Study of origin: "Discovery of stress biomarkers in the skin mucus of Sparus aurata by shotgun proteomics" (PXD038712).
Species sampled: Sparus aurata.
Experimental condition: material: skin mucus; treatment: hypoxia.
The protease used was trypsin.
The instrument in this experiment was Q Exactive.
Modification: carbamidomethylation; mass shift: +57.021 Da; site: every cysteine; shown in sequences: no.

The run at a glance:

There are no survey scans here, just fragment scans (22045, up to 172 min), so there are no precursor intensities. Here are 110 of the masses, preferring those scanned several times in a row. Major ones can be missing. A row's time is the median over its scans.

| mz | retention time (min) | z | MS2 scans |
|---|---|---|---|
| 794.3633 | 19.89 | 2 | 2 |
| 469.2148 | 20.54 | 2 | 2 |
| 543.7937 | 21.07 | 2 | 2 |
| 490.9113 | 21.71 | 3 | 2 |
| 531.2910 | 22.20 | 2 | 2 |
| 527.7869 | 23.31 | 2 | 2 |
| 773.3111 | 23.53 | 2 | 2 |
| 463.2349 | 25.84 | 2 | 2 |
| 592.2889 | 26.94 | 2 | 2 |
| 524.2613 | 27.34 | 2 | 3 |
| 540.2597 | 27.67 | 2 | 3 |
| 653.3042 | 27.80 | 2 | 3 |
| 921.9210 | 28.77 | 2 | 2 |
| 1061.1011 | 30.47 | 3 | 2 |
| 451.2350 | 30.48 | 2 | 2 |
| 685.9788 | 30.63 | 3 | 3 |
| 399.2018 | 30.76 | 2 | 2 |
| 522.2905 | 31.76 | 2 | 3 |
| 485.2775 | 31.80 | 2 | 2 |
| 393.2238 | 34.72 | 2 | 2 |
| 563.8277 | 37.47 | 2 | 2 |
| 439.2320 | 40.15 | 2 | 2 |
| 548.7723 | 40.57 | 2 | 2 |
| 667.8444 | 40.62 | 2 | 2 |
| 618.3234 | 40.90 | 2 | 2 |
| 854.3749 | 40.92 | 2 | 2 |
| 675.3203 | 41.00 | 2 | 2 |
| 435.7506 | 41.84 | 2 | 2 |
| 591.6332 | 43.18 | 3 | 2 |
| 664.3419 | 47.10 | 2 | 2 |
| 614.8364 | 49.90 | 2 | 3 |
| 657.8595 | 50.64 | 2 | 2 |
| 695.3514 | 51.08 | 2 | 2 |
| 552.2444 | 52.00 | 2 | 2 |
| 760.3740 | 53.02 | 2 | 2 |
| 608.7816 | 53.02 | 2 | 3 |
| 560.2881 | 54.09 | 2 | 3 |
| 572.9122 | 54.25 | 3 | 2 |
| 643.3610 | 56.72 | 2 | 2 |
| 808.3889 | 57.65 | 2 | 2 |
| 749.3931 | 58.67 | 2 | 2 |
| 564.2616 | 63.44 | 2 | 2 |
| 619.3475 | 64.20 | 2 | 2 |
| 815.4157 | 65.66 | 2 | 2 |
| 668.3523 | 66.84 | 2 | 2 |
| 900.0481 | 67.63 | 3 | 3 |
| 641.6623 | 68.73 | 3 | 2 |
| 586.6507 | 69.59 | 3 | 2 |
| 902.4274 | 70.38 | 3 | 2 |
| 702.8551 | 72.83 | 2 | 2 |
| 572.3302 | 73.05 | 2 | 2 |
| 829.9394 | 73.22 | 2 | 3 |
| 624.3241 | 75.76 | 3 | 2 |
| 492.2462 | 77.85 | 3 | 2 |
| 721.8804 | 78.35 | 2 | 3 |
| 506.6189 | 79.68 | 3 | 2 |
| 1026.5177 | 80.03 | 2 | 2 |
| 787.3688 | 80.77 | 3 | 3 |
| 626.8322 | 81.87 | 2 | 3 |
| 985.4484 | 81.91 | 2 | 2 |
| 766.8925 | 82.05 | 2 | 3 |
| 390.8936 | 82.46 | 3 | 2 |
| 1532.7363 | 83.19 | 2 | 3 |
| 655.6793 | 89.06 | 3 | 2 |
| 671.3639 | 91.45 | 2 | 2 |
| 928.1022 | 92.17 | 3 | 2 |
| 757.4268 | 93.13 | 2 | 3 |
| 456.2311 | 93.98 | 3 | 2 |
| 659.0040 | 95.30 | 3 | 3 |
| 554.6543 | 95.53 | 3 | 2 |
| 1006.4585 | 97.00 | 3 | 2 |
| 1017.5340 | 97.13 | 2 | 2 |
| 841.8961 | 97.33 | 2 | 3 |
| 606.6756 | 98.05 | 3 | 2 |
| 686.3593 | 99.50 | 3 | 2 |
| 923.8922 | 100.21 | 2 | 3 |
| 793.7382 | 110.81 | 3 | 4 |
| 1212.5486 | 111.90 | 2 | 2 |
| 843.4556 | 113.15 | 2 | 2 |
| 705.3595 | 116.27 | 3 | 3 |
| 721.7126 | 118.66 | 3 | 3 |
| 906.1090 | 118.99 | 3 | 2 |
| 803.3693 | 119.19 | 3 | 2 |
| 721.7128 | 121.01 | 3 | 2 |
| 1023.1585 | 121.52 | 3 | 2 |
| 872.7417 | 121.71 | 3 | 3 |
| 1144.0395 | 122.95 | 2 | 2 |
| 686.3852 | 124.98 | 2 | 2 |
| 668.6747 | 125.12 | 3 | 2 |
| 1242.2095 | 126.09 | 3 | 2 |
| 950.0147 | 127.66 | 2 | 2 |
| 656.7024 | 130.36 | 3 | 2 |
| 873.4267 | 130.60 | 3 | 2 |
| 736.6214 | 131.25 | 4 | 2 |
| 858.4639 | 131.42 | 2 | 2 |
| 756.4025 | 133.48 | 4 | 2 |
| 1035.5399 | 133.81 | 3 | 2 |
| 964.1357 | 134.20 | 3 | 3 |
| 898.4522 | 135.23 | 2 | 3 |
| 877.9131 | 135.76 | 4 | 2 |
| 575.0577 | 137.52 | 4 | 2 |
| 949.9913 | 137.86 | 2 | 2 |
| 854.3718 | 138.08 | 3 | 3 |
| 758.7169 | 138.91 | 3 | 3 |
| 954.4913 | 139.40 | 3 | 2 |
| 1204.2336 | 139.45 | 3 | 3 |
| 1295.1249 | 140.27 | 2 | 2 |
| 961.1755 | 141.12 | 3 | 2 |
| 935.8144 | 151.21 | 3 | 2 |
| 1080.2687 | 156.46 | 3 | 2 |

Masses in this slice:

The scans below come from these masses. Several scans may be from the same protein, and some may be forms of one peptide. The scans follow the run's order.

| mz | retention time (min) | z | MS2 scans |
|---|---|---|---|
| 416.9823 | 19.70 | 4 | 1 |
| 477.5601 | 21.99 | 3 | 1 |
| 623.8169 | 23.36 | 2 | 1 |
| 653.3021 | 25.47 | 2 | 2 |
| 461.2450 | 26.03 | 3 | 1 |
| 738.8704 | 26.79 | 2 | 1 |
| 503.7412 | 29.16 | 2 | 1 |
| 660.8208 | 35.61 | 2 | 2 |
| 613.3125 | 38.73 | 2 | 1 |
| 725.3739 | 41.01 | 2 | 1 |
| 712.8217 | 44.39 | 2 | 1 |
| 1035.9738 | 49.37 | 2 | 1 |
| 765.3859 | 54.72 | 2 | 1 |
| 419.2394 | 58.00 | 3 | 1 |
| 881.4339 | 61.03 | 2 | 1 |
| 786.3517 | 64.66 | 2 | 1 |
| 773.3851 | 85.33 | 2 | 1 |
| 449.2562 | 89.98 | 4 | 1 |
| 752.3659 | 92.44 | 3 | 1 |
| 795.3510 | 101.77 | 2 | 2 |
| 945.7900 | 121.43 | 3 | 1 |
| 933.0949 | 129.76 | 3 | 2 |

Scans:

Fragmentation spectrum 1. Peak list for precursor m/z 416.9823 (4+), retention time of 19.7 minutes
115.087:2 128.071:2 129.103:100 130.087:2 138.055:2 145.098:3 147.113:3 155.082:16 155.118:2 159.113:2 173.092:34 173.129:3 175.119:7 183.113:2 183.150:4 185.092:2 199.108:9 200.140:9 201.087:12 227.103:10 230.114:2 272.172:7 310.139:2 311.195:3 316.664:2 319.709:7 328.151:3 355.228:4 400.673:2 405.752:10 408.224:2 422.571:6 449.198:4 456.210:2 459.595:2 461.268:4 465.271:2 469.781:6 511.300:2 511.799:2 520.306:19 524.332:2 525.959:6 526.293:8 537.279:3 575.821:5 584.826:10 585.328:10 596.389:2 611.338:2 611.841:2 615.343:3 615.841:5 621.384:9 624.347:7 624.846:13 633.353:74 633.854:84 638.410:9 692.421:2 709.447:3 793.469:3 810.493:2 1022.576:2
Explained peaks:
- a2, 173.092
- y1, 175.119
- int PE-CO, 199.108
- int AK, 200.140
- b2, 201.087
- int PE, 227.103
- int TQ, 230.114
- y2, 272.172
- int PET-H2O, 310.139
- y5-NH3++, 311.195
- y5++, 319.709
- int PET, 328.151
- y6++, 355.228
- y7++, 405.752
- y11+++, 422.571
- int PETQ, 456.210
- y8-NH3++, 461.268
- y12+++, 465.271
- y8++, 469.781
- y9-H2O++, 511.300
- y9++, 520.306
- y4-NH3, 524.332
- y10-H2O++, 575.821
- y10++, 584.826
- y10++ M+1, 585.328
- y5-NH3, 621.384
- y11-H2O++, 624.347
- y11-NH3++, 624.846
- y11++, 633.353
- y11++ M+1, 633.854
- y5, 638.410
- y6-NH3, 692.421
- y6, 709.447
- y7-NH3, 793.469
- y7, 810.493
- y9-NH3, 1022.576
Best hit: AEAKPETQTAPLRPR, near certain
From: G3BP stress granule assembly factor 2b (G3BP2, A0A671WR87)

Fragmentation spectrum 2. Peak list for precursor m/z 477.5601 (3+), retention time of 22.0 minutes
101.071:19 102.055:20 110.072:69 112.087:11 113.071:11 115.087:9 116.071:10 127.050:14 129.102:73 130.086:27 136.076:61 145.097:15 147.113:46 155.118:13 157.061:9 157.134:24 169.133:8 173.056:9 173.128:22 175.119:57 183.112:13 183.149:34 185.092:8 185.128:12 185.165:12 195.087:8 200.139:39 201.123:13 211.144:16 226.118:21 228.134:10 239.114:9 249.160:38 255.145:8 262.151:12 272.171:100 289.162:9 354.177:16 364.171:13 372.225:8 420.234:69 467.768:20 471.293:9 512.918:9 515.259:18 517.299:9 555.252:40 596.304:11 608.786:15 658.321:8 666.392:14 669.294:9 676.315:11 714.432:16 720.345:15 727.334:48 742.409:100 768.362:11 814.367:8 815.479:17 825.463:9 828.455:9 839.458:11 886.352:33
Explained peaks: nothing assigned
Best hit: none found

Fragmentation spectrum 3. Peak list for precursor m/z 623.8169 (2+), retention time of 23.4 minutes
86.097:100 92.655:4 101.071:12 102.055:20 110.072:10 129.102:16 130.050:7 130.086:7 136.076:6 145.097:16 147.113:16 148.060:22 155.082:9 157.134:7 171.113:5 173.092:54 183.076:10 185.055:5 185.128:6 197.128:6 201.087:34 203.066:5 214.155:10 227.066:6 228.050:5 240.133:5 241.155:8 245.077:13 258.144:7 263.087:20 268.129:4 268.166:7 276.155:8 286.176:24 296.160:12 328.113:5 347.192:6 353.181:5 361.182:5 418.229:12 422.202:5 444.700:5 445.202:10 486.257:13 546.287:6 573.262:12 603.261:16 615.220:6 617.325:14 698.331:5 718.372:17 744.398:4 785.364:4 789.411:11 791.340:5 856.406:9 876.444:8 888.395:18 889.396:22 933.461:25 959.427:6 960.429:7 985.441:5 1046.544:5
Explained peaks:
- immonium L/I, 86.097
- immonium Q, 101.071
- a1, 102.055
- y1-H2O, 129.102
- y1-NH3, 130.086
- y1, 147.113
- int AL-CO, 157.134
- int LG, 171.113
- a2, 173.092
- b2-H2O, 183.076
- int AL, 185.128
- b2, 201.087
- y2-H2O, 258.144
- y2, 276.155
- a3, 286.176
- b3-H2O, 296.160
- y3, 347.192
- b4-H2O, 353.181
- y4, 418.229
- y5, 546.287
- y6, 617.325
- y7, 718.372
- y8, 789.411
- y9, 876.444
- y10, 933.461
- y11, 1046.544
Best hit: EALGSATAQAAEK, near certain
From: Vacuolar protein sorting 13 homolog C (VPS13C, A0A671VVB0)

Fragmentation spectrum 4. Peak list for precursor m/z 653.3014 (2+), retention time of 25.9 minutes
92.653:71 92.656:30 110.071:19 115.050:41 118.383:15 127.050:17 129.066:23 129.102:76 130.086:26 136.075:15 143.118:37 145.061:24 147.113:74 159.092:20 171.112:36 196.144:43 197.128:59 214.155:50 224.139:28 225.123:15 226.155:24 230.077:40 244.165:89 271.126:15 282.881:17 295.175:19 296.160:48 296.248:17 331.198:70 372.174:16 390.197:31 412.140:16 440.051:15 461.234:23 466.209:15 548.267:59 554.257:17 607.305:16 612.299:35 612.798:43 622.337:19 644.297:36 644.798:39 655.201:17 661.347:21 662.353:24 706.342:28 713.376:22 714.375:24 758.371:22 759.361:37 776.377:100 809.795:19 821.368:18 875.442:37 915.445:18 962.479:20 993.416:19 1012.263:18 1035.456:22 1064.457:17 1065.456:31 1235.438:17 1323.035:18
Explained peaks:
- y1-H2O, 129.102
- y1-NH3, 130.086
- y1, 147.113
- a2, 214.155
- b2-H2O, 224.139
- b2-NH3, 225.123
- y2-H2O, 226.155
- y2, 244.165
- b3-H2O, 295.175
- b3-NH3, 296.160
- y3, 331.198
- parent-H2O++, 644.297
- parent-H2O++ M+1, 644.798
- y6, 706.342
- y7, 821.368
- y9, 993.416
- y10, 1064.457
Best hit: QLAGDDM(ox)EVSPK, near certain
From: Calpain small subunit 1-like (LOC115569860, A0A671TVS1)

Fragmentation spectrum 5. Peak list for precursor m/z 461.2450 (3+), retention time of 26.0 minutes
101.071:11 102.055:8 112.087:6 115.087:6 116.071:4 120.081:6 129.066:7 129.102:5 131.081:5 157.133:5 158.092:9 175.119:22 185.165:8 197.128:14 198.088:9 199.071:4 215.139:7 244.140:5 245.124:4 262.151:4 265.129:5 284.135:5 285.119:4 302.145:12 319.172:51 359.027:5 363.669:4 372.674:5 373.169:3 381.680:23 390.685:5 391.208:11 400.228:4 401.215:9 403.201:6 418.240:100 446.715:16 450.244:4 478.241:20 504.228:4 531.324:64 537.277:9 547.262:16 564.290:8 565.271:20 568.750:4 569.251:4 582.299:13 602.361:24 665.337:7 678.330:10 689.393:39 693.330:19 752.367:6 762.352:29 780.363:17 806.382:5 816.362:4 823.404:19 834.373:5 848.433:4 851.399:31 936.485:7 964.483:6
Explained peaks:
- immonium Q, 101.071
- immonium R-NH3, 112.087
- immonium F, 120.081
- y1-NH3, 158.092
- y1, 175.119
- b2, 244.140
- y2-NH3, 245.124
- y2, 262.151
- y3-NH3, 302.145
- y3, 319.172
- b7-H2O++, 381.680
- b7++, 390.685
- b3, 391.208
- y4-H2O, 400.228
- y4-NH3, 401.215
- y4, 418.240
- a4, 450.244
- b4, 478.241
- y5, 531.324
- a5, 537.277
- b5-H2O, 547.262
- b5, 565.271
- y6, 602.361
- a6, 665.337
- y7, 689.393
- b6, 693.330
- a7, 752.367
- b7-H2O, 762.352
- b7, 780.363
- a8, 823.404
- b8-NH3, 834.373
- b8, 851.399
- a9, 936.485
- b9, 964.483
Best hit: RSFSSQSAIVGSR, near certain
From: Keratin 5 (LOC115584555, A0A671UA90) (or a close relative)

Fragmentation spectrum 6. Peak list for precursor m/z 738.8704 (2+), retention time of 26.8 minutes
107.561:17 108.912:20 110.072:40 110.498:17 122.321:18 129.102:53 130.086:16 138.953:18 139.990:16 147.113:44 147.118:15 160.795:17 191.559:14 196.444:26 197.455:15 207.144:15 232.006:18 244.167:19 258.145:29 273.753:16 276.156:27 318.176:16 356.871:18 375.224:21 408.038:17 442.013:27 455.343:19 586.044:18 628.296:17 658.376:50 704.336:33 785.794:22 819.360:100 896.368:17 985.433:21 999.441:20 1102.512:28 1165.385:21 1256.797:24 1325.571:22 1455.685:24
Explained peaks:
- y1-H2O, 129.102
- y1-NH3, 130.086
- y1, 147.113
- y2-H2O, 258.145
- y2, 276.156
- y3, 375.224
- y6, 658.376
- b6, 704.336
- b7, 819.360
- b9-H2O, 985.433
- b10, 1102.512
Best hit: RYAPTDDPSVVEK, very likely
From: Glutathione peroxidase (K9US36)

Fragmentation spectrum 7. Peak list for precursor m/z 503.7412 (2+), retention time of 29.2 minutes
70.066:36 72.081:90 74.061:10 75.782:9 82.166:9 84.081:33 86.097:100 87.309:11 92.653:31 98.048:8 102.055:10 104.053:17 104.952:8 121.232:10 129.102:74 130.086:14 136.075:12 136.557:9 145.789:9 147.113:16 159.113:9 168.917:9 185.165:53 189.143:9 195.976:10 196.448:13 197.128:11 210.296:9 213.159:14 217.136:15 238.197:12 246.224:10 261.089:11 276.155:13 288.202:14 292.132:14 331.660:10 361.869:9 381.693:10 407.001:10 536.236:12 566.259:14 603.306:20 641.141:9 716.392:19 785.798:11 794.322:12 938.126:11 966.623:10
Explained peaks:
- immonium V, 72.081
- immonium K-NH3, 84.081
- immonium L/I, 86.097
- immonium E, 102.055
- immonium M, 104.053
- y1-H2O, 129.102
- y1-NH3, 130.086
- y1, 147.113
- a2, 185.165
- b2, 213.159
- y2, 276.155
- y4, 536.236
- y6, 794.322
Best hit: VLEEMEEK, very likely
From: G3BP stress granule assembly factor 2b (G3BP2, A0A671WR87)

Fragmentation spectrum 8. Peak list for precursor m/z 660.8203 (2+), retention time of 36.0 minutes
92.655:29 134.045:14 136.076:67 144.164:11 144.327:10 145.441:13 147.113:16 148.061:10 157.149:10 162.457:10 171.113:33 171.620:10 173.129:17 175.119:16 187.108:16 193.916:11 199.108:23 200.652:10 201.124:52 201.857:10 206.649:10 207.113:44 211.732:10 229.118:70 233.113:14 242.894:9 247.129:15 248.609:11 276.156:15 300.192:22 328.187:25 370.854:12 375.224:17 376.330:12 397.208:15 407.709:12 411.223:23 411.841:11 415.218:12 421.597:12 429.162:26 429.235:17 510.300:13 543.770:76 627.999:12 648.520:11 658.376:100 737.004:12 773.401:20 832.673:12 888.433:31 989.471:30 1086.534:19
Compared with scan 6, the neutral mass is about 156.10 Da lighter. Recurring here: scan 6's y1, y2, y3 and y6.
Explained peaks:
- immonium Y, 136.076
- y1, 147.113
- a2, 207.113
- y2, 276.156
- int VVE, 328.187
- y3, 375.224
- int SVVE, 415.218
- int PTDD, 429.162
- y10++, 543.770
- y6, 658.376
- y7, 773.401
- y8, 888.433
- y9, 989.471
- y10, 1086.534
Best hit: YAPTDDPSVVEK, near certain
From: Glutathione peroxidase (K9US36)

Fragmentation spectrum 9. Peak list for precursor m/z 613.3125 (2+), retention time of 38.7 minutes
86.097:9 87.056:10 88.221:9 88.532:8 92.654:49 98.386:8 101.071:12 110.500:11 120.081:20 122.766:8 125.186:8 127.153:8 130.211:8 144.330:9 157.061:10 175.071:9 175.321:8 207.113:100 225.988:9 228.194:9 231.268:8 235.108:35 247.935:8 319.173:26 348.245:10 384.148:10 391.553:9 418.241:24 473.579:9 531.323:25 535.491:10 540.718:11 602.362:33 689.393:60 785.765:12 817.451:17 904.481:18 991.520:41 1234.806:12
Relative to scan 5, the neutral mass is about 156.10 Da lighter. The peaks in common include scan 5's y3, y4, y5, y6 and y7. Shifted by that mass: scan 5's b3 to 235.108 (b2 here).
Explained peaks:
- immonium L/I, 86.097
- immonium Q, 101.071
- immonium F, 120.081
- int SS-H2O, 157.061
- int SS, 175.071
- a2, 207.113
- b2, 235.108
- y3, 319.173
- y4, 418.241
- y5, 531.323
- y6, 602.362
- y7, 689.393
- y8, 817.451
- y9, 904.481
- y10, 991.520
Best hit: SFSSQSAIVGSR, near certain
From: Keratin 5 (LOC115584555, A0A671UA90) (or a close relative)

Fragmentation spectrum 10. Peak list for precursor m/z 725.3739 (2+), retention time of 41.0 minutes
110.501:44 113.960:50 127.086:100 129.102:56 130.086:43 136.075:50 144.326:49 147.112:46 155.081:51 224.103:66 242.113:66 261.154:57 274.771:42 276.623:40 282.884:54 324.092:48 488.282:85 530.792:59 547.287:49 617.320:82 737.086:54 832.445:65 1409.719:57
Explained peaks:
- a2, 127.086
- y1-H2O, 129.102
- y1-NH3, 130.086
- immonium Y, 136.075
- y1, 147.112
- b2, 155.081
- b3-H2O, 224.103
- b3, 242.113
- y2, 261.154
Best hit: GPSYGLTREVQ(deam)NK, toss-up; else GPSYGLTREVQNK isolated at M+1, long shot; else GPSYGLTREVQN(deam)K, long shot
Either deamidation, or the instrument picked a heavier isotope.
From: Transgelin (TAGLN, A0A671X4V3)

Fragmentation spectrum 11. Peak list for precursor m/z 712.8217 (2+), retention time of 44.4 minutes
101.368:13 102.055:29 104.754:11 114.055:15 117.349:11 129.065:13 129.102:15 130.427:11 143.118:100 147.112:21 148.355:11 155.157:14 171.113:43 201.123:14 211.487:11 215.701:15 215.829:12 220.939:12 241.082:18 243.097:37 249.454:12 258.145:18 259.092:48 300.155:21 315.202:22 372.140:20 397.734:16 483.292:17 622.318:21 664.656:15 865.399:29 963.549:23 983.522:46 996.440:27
Explained peaks:
- immonium E, 102.055
- y1-H2O, 129.102
- a2, 143.118
- y1, 147.112
- b2, 171.113
- y2-NH3, 258.145
- b3, 300.155
- y5, 622.318
- y7, 865.399
- y8, 996.440
Best hit: AVEEMNEEAFQK, near certain
From: Insulin-degrading enzyme (IDE, A0A671UB15)

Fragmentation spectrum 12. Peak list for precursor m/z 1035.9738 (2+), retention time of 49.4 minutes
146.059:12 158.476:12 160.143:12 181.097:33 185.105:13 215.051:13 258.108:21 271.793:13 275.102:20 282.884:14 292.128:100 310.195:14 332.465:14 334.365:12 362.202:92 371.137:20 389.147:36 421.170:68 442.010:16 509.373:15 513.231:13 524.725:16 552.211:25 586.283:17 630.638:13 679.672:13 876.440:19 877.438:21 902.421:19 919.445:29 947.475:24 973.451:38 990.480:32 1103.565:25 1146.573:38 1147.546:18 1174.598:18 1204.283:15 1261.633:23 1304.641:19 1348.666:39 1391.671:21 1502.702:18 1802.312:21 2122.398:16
Explained peaks:
- int QE, 258.108
- b2-NH3, 275.102
- b2, 292.128
- y3, 362.202
- int QEM-H2O, 371.137
- int QEM, 389.147
- b3, 421.170
- b4, 552.211
- y8-NH3, 902.421
- y8, 919.445
- y9-NH3, 973.451
- y9, 990.480
- y11, 1146.573
- y13, 1304.641
- y14, 1391.671
- y15-NH3, 1502.702
Best hit: YQEMQSSAGVAGDDLR(cit)NTK, very likely
From: Keratin 5 (LOC115584555, A0A671UA90) (or a close relative)

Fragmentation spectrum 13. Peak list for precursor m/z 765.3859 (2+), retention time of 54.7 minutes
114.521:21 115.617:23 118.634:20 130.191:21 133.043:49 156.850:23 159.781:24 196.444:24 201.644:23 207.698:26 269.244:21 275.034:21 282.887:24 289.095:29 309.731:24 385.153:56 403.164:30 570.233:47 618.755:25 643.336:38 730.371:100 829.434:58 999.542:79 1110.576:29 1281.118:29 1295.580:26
Explained peaks:
- immonium C(cam), 133.043
- int CQ, 289.095
- b3-H2O, 385.153
- b3, 403.164
- b5-H2O, 570.233
- y7, 643.336
- y8, 730.371
- y9, 829.434
- y11, 999.542
- y12-NH3, 1110.576
Best hit: ELCQGLVSGPGGVEK, very likely
From: Nucleoporin 205 (NUP205, A0A671U7X7)

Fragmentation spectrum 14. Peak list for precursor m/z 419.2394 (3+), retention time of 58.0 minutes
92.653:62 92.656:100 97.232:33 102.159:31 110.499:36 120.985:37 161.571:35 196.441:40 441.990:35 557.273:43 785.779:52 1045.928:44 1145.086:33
Explained peaks: nothing assigned
Best hit: SFSIVIYKNGK, toss-up
From: carnitine O-palmitoyltransferase (cpt1a2b, A0A671X9D7), if the peptide is right

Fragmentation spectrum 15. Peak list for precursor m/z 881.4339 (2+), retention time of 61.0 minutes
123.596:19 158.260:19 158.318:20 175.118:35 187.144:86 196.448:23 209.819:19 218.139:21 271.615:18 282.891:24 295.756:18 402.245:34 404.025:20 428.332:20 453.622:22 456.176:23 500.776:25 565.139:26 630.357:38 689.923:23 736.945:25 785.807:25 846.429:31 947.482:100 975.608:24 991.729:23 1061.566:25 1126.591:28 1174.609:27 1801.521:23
Explained peaks:
- y1, 175.118
- a2, 187.144
- y3, 402.245
- y5, 630.357
- y7, 846.429
- y8, 947.482
- y10, 1174.609
Best hit: TIDSGNNLTTDDIVQR, very likely
From: ethanolamine-phosphate cytidylyltransferase (PCYT2, A0A671TMN2)

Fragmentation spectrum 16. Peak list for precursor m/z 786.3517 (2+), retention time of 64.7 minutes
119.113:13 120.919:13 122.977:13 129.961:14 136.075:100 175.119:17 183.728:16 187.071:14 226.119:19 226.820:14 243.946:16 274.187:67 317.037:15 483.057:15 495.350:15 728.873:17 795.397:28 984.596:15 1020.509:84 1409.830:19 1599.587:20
Explained peaks:
- immonium Y, 136.075
- y1, 175.119
- b2, 187.071
- int PQ, 226.119
- y2, 274.187
- y7, 795.397
- y9, 1020.509
Best hit: GEYSDPQSFATDVR, very likely
From: Bromodomain containing 3 (BRD3, A0A671TN89)

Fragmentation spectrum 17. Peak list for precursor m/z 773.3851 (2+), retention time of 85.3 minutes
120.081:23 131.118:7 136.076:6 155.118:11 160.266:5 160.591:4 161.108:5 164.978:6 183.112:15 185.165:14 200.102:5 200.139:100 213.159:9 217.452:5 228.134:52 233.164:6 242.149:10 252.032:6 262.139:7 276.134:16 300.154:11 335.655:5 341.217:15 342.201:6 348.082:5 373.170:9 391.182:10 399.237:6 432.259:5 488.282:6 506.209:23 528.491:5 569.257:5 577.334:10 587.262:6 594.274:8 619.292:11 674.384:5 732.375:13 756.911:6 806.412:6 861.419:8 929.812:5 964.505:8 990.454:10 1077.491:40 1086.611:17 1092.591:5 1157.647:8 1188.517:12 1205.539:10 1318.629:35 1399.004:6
Explained peaks:
- a2, 200.139
- b2, 228.134
- int LQ, 242.149
- y2, 262.139
- b3, 341.217
- int LLD, 342.201
- y3-H2O, 373.170
- y3, 391.182
- y4, 506.209
- y10-H2O++, 594.274
- y5, 619.292
- y6, 732.375
- y7, 861.419
- y8, 990.454
- y9, 1077.491
- y10-NH3, 1188.517
- y11, 1318.629
Best hit: NILQSEELLDEDK, near certain
From: Envoplakin-like (LOC115575925, A0A671U1Y1)

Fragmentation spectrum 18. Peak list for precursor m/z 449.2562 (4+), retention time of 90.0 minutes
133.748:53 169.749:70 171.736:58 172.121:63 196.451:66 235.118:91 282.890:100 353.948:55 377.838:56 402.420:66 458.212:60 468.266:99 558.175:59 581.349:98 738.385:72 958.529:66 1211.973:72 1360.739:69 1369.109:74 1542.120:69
Explained peaks:
- y3++, 172.121
- b2, 235.118
Best hit: HPPLTGGDPVPRQVPVK, toss-up
From: OFD1 centriole and centriolar satellite protein (OFD1, A0A671WFN8), if the peptide is right

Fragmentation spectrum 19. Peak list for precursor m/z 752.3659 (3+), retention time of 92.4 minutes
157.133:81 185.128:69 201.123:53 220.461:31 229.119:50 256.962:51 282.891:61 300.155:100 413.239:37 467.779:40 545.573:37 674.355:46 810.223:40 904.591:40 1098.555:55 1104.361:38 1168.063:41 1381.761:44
Explained peaks:
- a2, 157.133
- b2, 185.128
- b3, 300.155
- b4, 413.239
- y10, 1098.555
Best hit: ALDILPDCVCSSANNLHDIK, toss-up
From: T-complex protein 1 subunit theta (CCT8, A0A671WRU4), if the peptide is right

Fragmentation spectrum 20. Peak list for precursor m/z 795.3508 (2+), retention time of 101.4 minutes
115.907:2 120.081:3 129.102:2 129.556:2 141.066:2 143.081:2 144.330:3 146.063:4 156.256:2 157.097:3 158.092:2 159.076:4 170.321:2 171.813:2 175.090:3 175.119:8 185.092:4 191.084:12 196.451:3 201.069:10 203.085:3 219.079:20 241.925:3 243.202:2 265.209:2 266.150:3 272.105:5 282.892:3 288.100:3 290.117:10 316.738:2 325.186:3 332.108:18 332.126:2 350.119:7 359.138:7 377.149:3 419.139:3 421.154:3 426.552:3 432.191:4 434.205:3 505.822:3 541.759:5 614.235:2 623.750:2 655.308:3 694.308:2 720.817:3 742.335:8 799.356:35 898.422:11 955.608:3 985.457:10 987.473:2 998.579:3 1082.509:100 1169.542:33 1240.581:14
Explained peaks:
- immonium F, 120.081
- int VG-CO, 129.102
- int AS-H2O, 141.066
- int VG, 157.097
- y1-NH3, 158.092
- int AS, 159.076
- int MA-CO, 175.090
- y1, 175.119
- int SP, 185.092
- a2, 191.084
- b2-H2O, 201.069
- int MA, 203.085
- b2, 219.079
- int SMA-H2O, 272.105
- int SMA, 290.117
- b3-H2O, 332.108
- b3, 350.119
- int SMAS, 377.149
- b4, 421.154
- y10++, 541.759
- y5, 655.308
- y14-H2O++, 720.817
- y6, 742.335
- y7, 799.356
- y8, 898.422
- y9, 985.457
- y10, 1082.509
- y11, 1169.542
- y12, 1240.581
Best hit: MSMASPSVGSMFMAR, near certain
From: Keratin 5 (LOC115584555, A0A671UA90) (or a close relative)

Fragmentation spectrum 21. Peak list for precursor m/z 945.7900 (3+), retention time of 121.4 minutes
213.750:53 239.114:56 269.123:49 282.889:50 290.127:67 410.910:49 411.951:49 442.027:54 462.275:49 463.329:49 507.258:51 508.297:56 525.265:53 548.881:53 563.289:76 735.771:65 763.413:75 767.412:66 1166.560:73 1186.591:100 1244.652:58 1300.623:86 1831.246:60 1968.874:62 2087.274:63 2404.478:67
Explained peaks:
- b2, 239.114
- int GPN, 269.123
- y4, 507.258
- b6, 563.289
- b8, 763.413
- y6, 767.412
- b12, 1166.560
- y10, 1186.591
- y11, 1300.623
Best hit: HTGPGILSM(ox)ANAGPNTNGSQFFLCTVK, very likely
From: Peptidyl-prolyl cis-trans isomerase (LOC115592636, A0A671YKH6)

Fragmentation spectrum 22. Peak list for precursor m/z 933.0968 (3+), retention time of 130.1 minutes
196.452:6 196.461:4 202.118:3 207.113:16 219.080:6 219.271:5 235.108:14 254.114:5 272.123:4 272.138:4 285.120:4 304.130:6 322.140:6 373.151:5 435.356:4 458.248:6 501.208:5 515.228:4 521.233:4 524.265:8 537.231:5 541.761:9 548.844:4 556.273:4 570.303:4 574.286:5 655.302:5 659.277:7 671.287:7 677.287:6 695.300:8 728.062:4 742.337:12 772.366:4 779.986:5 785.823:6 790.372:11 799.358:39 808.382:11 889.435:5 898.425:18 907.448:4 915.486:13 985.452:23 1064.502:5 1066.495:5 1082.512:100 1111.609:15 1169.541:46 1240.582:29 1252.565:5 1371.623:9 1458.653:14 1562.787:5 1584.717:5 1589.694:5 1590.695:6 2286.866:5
Explained peaks:
- a2, 207.113
- int MS, 219.080
- b2, 235.108
- int SPS-H2O, 254.114
- int SPS, 272.123
- b3-H2O, 304.130
- b3, 322.140
- y4, 524.265
- b5, 537.231
- y10++, 541.761
- y5, 655.302
- b7-H2O, 677.287
- b7, 695.300
- y6, 742.337
- b8-H2O, 790.372
- y7, 799.358
- b8, 808.382
- b9-H2O, 889.435
- y8, 898.425
- b9, 907.448
- y9, 985.452
- y10-H2O, 1064.502
- y10, 1082.512
- y11, 1169.541
- y12, 1240.582
- y13, 1371.623
- y14, 1458.653
- y15, 1589.694
- y15 M+1, 1590.695
Best hit: SFSSQSAIVGSRMSMASPSVGSMFMAR isolated at M+1, very likely
From: Keratin 5 (LOC115584555, A0A671UA90) (or a close relative)

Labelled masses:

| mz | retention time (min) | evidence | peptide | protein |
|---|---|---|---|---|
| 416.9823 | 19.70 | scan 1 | AEAKPETQTAPLRPR | G3BP2 |
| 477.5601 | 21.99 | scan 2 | unknown | - |
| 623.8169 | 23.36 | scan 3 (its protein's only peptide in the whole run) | EALGSATAQAAEK | VPS13C (rests on one peptide) |
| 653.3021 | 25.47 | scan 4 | QLAGDDM(ox)EVSPK | Calpain small subunit 1-like (A0A671TVS1) |
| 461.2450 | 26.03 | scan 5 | RSFSSQSAIVGSR | Keratin 5 (A0A671UA90) (or a close relative) |
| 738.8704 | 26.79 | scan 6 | RYAPTDDPSVVEK | Glutathione peroxidase (K9US36) |
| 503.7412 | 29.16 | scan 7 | VLEEMEEK | G3BP2 |
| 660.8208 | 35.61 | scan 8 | YAPTDDPSVVEK | Glutathione peroxidase (K9US36) |
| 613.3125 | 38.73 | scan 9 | SFSSQSAIVGSR | Keratin 5 (A0A671UA90) (or a close relative) |
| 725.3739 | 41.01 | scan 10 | GPSYGLTREVQ(deam)NK (uncertain) | TAGLN |
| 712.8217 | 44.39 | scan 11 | AVEEMNEEAFQK | IDE |
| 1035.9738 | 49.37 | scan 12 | YQEMQSSAGVAGDDLR(cit)NTK | Keratin 5 (A0A671UA90) (or a close relative) |
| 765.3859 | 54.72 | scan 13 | ELCQGLVSGPGGVEK | NUP205 |
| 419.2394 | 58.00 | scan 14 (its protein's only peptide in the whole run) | SFSIVIYKNGK (uncertain) | cpt1a2b, if the peptide is right (rests on one peptide) |
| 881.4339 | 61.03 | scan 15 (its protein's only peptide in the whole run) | TIDSGNNLTTDDIVQR | PCYT2 (rests on one peptide) |
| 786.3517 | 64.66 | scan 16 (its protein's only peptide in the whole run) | GEYSDPQSFATDVR | BRD3 (rests on one peptide) |
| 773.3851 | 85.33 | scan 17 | NILQSEELLDEDK | Envoplakin-like (A0A671U1Y1) |
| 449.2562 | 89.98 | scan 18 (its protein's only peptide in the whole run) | HPPLTGGDPVPRQVPVK (uncertain) | OFD1, if the peptide is right (rests on one peptide) |
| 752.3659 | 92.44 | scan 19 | ALDILPDCVCSSANNLHDIK (uncertain) | CCT8, if the peptide is right |
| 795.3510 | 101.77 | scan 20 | MSMASPSVGSMFMAR | Keratin 5 (A0A671UA90) (or a close relative) |
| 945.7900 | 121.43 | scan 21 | HTGPGILSM(ox)ANAGPNTNGSQFFLCTVK | Peptidyl-prolyl cis-trans isomerase (A0A671YKH6) |
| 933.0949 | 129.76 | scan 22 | SFSSQSAIVGSRMSMASPSVGSMFMAR isolated at M+1 | Keratin 5 (A0A671UA90) (or a close relative) |

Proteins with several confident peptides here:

- Scans 1 and 7: 2 peptides of G3BP stress granule assembly factor 2b (G3BP2, A0A671WR87). These scans cover residues 218-225 and 280-294 of its 508 residues.
- Scans 5, 9, 12, 20 and 22: 5 peptides of Keratin 5 (LOC115584555, A0A671UA90). These scans cover residues 45-72 and 353-371 of its 561 residues.
- Scans 6 and 8: 2 peptides of Glutathione peroxidase (K9US36). These scans cover residues 152-164 of its 170 residues.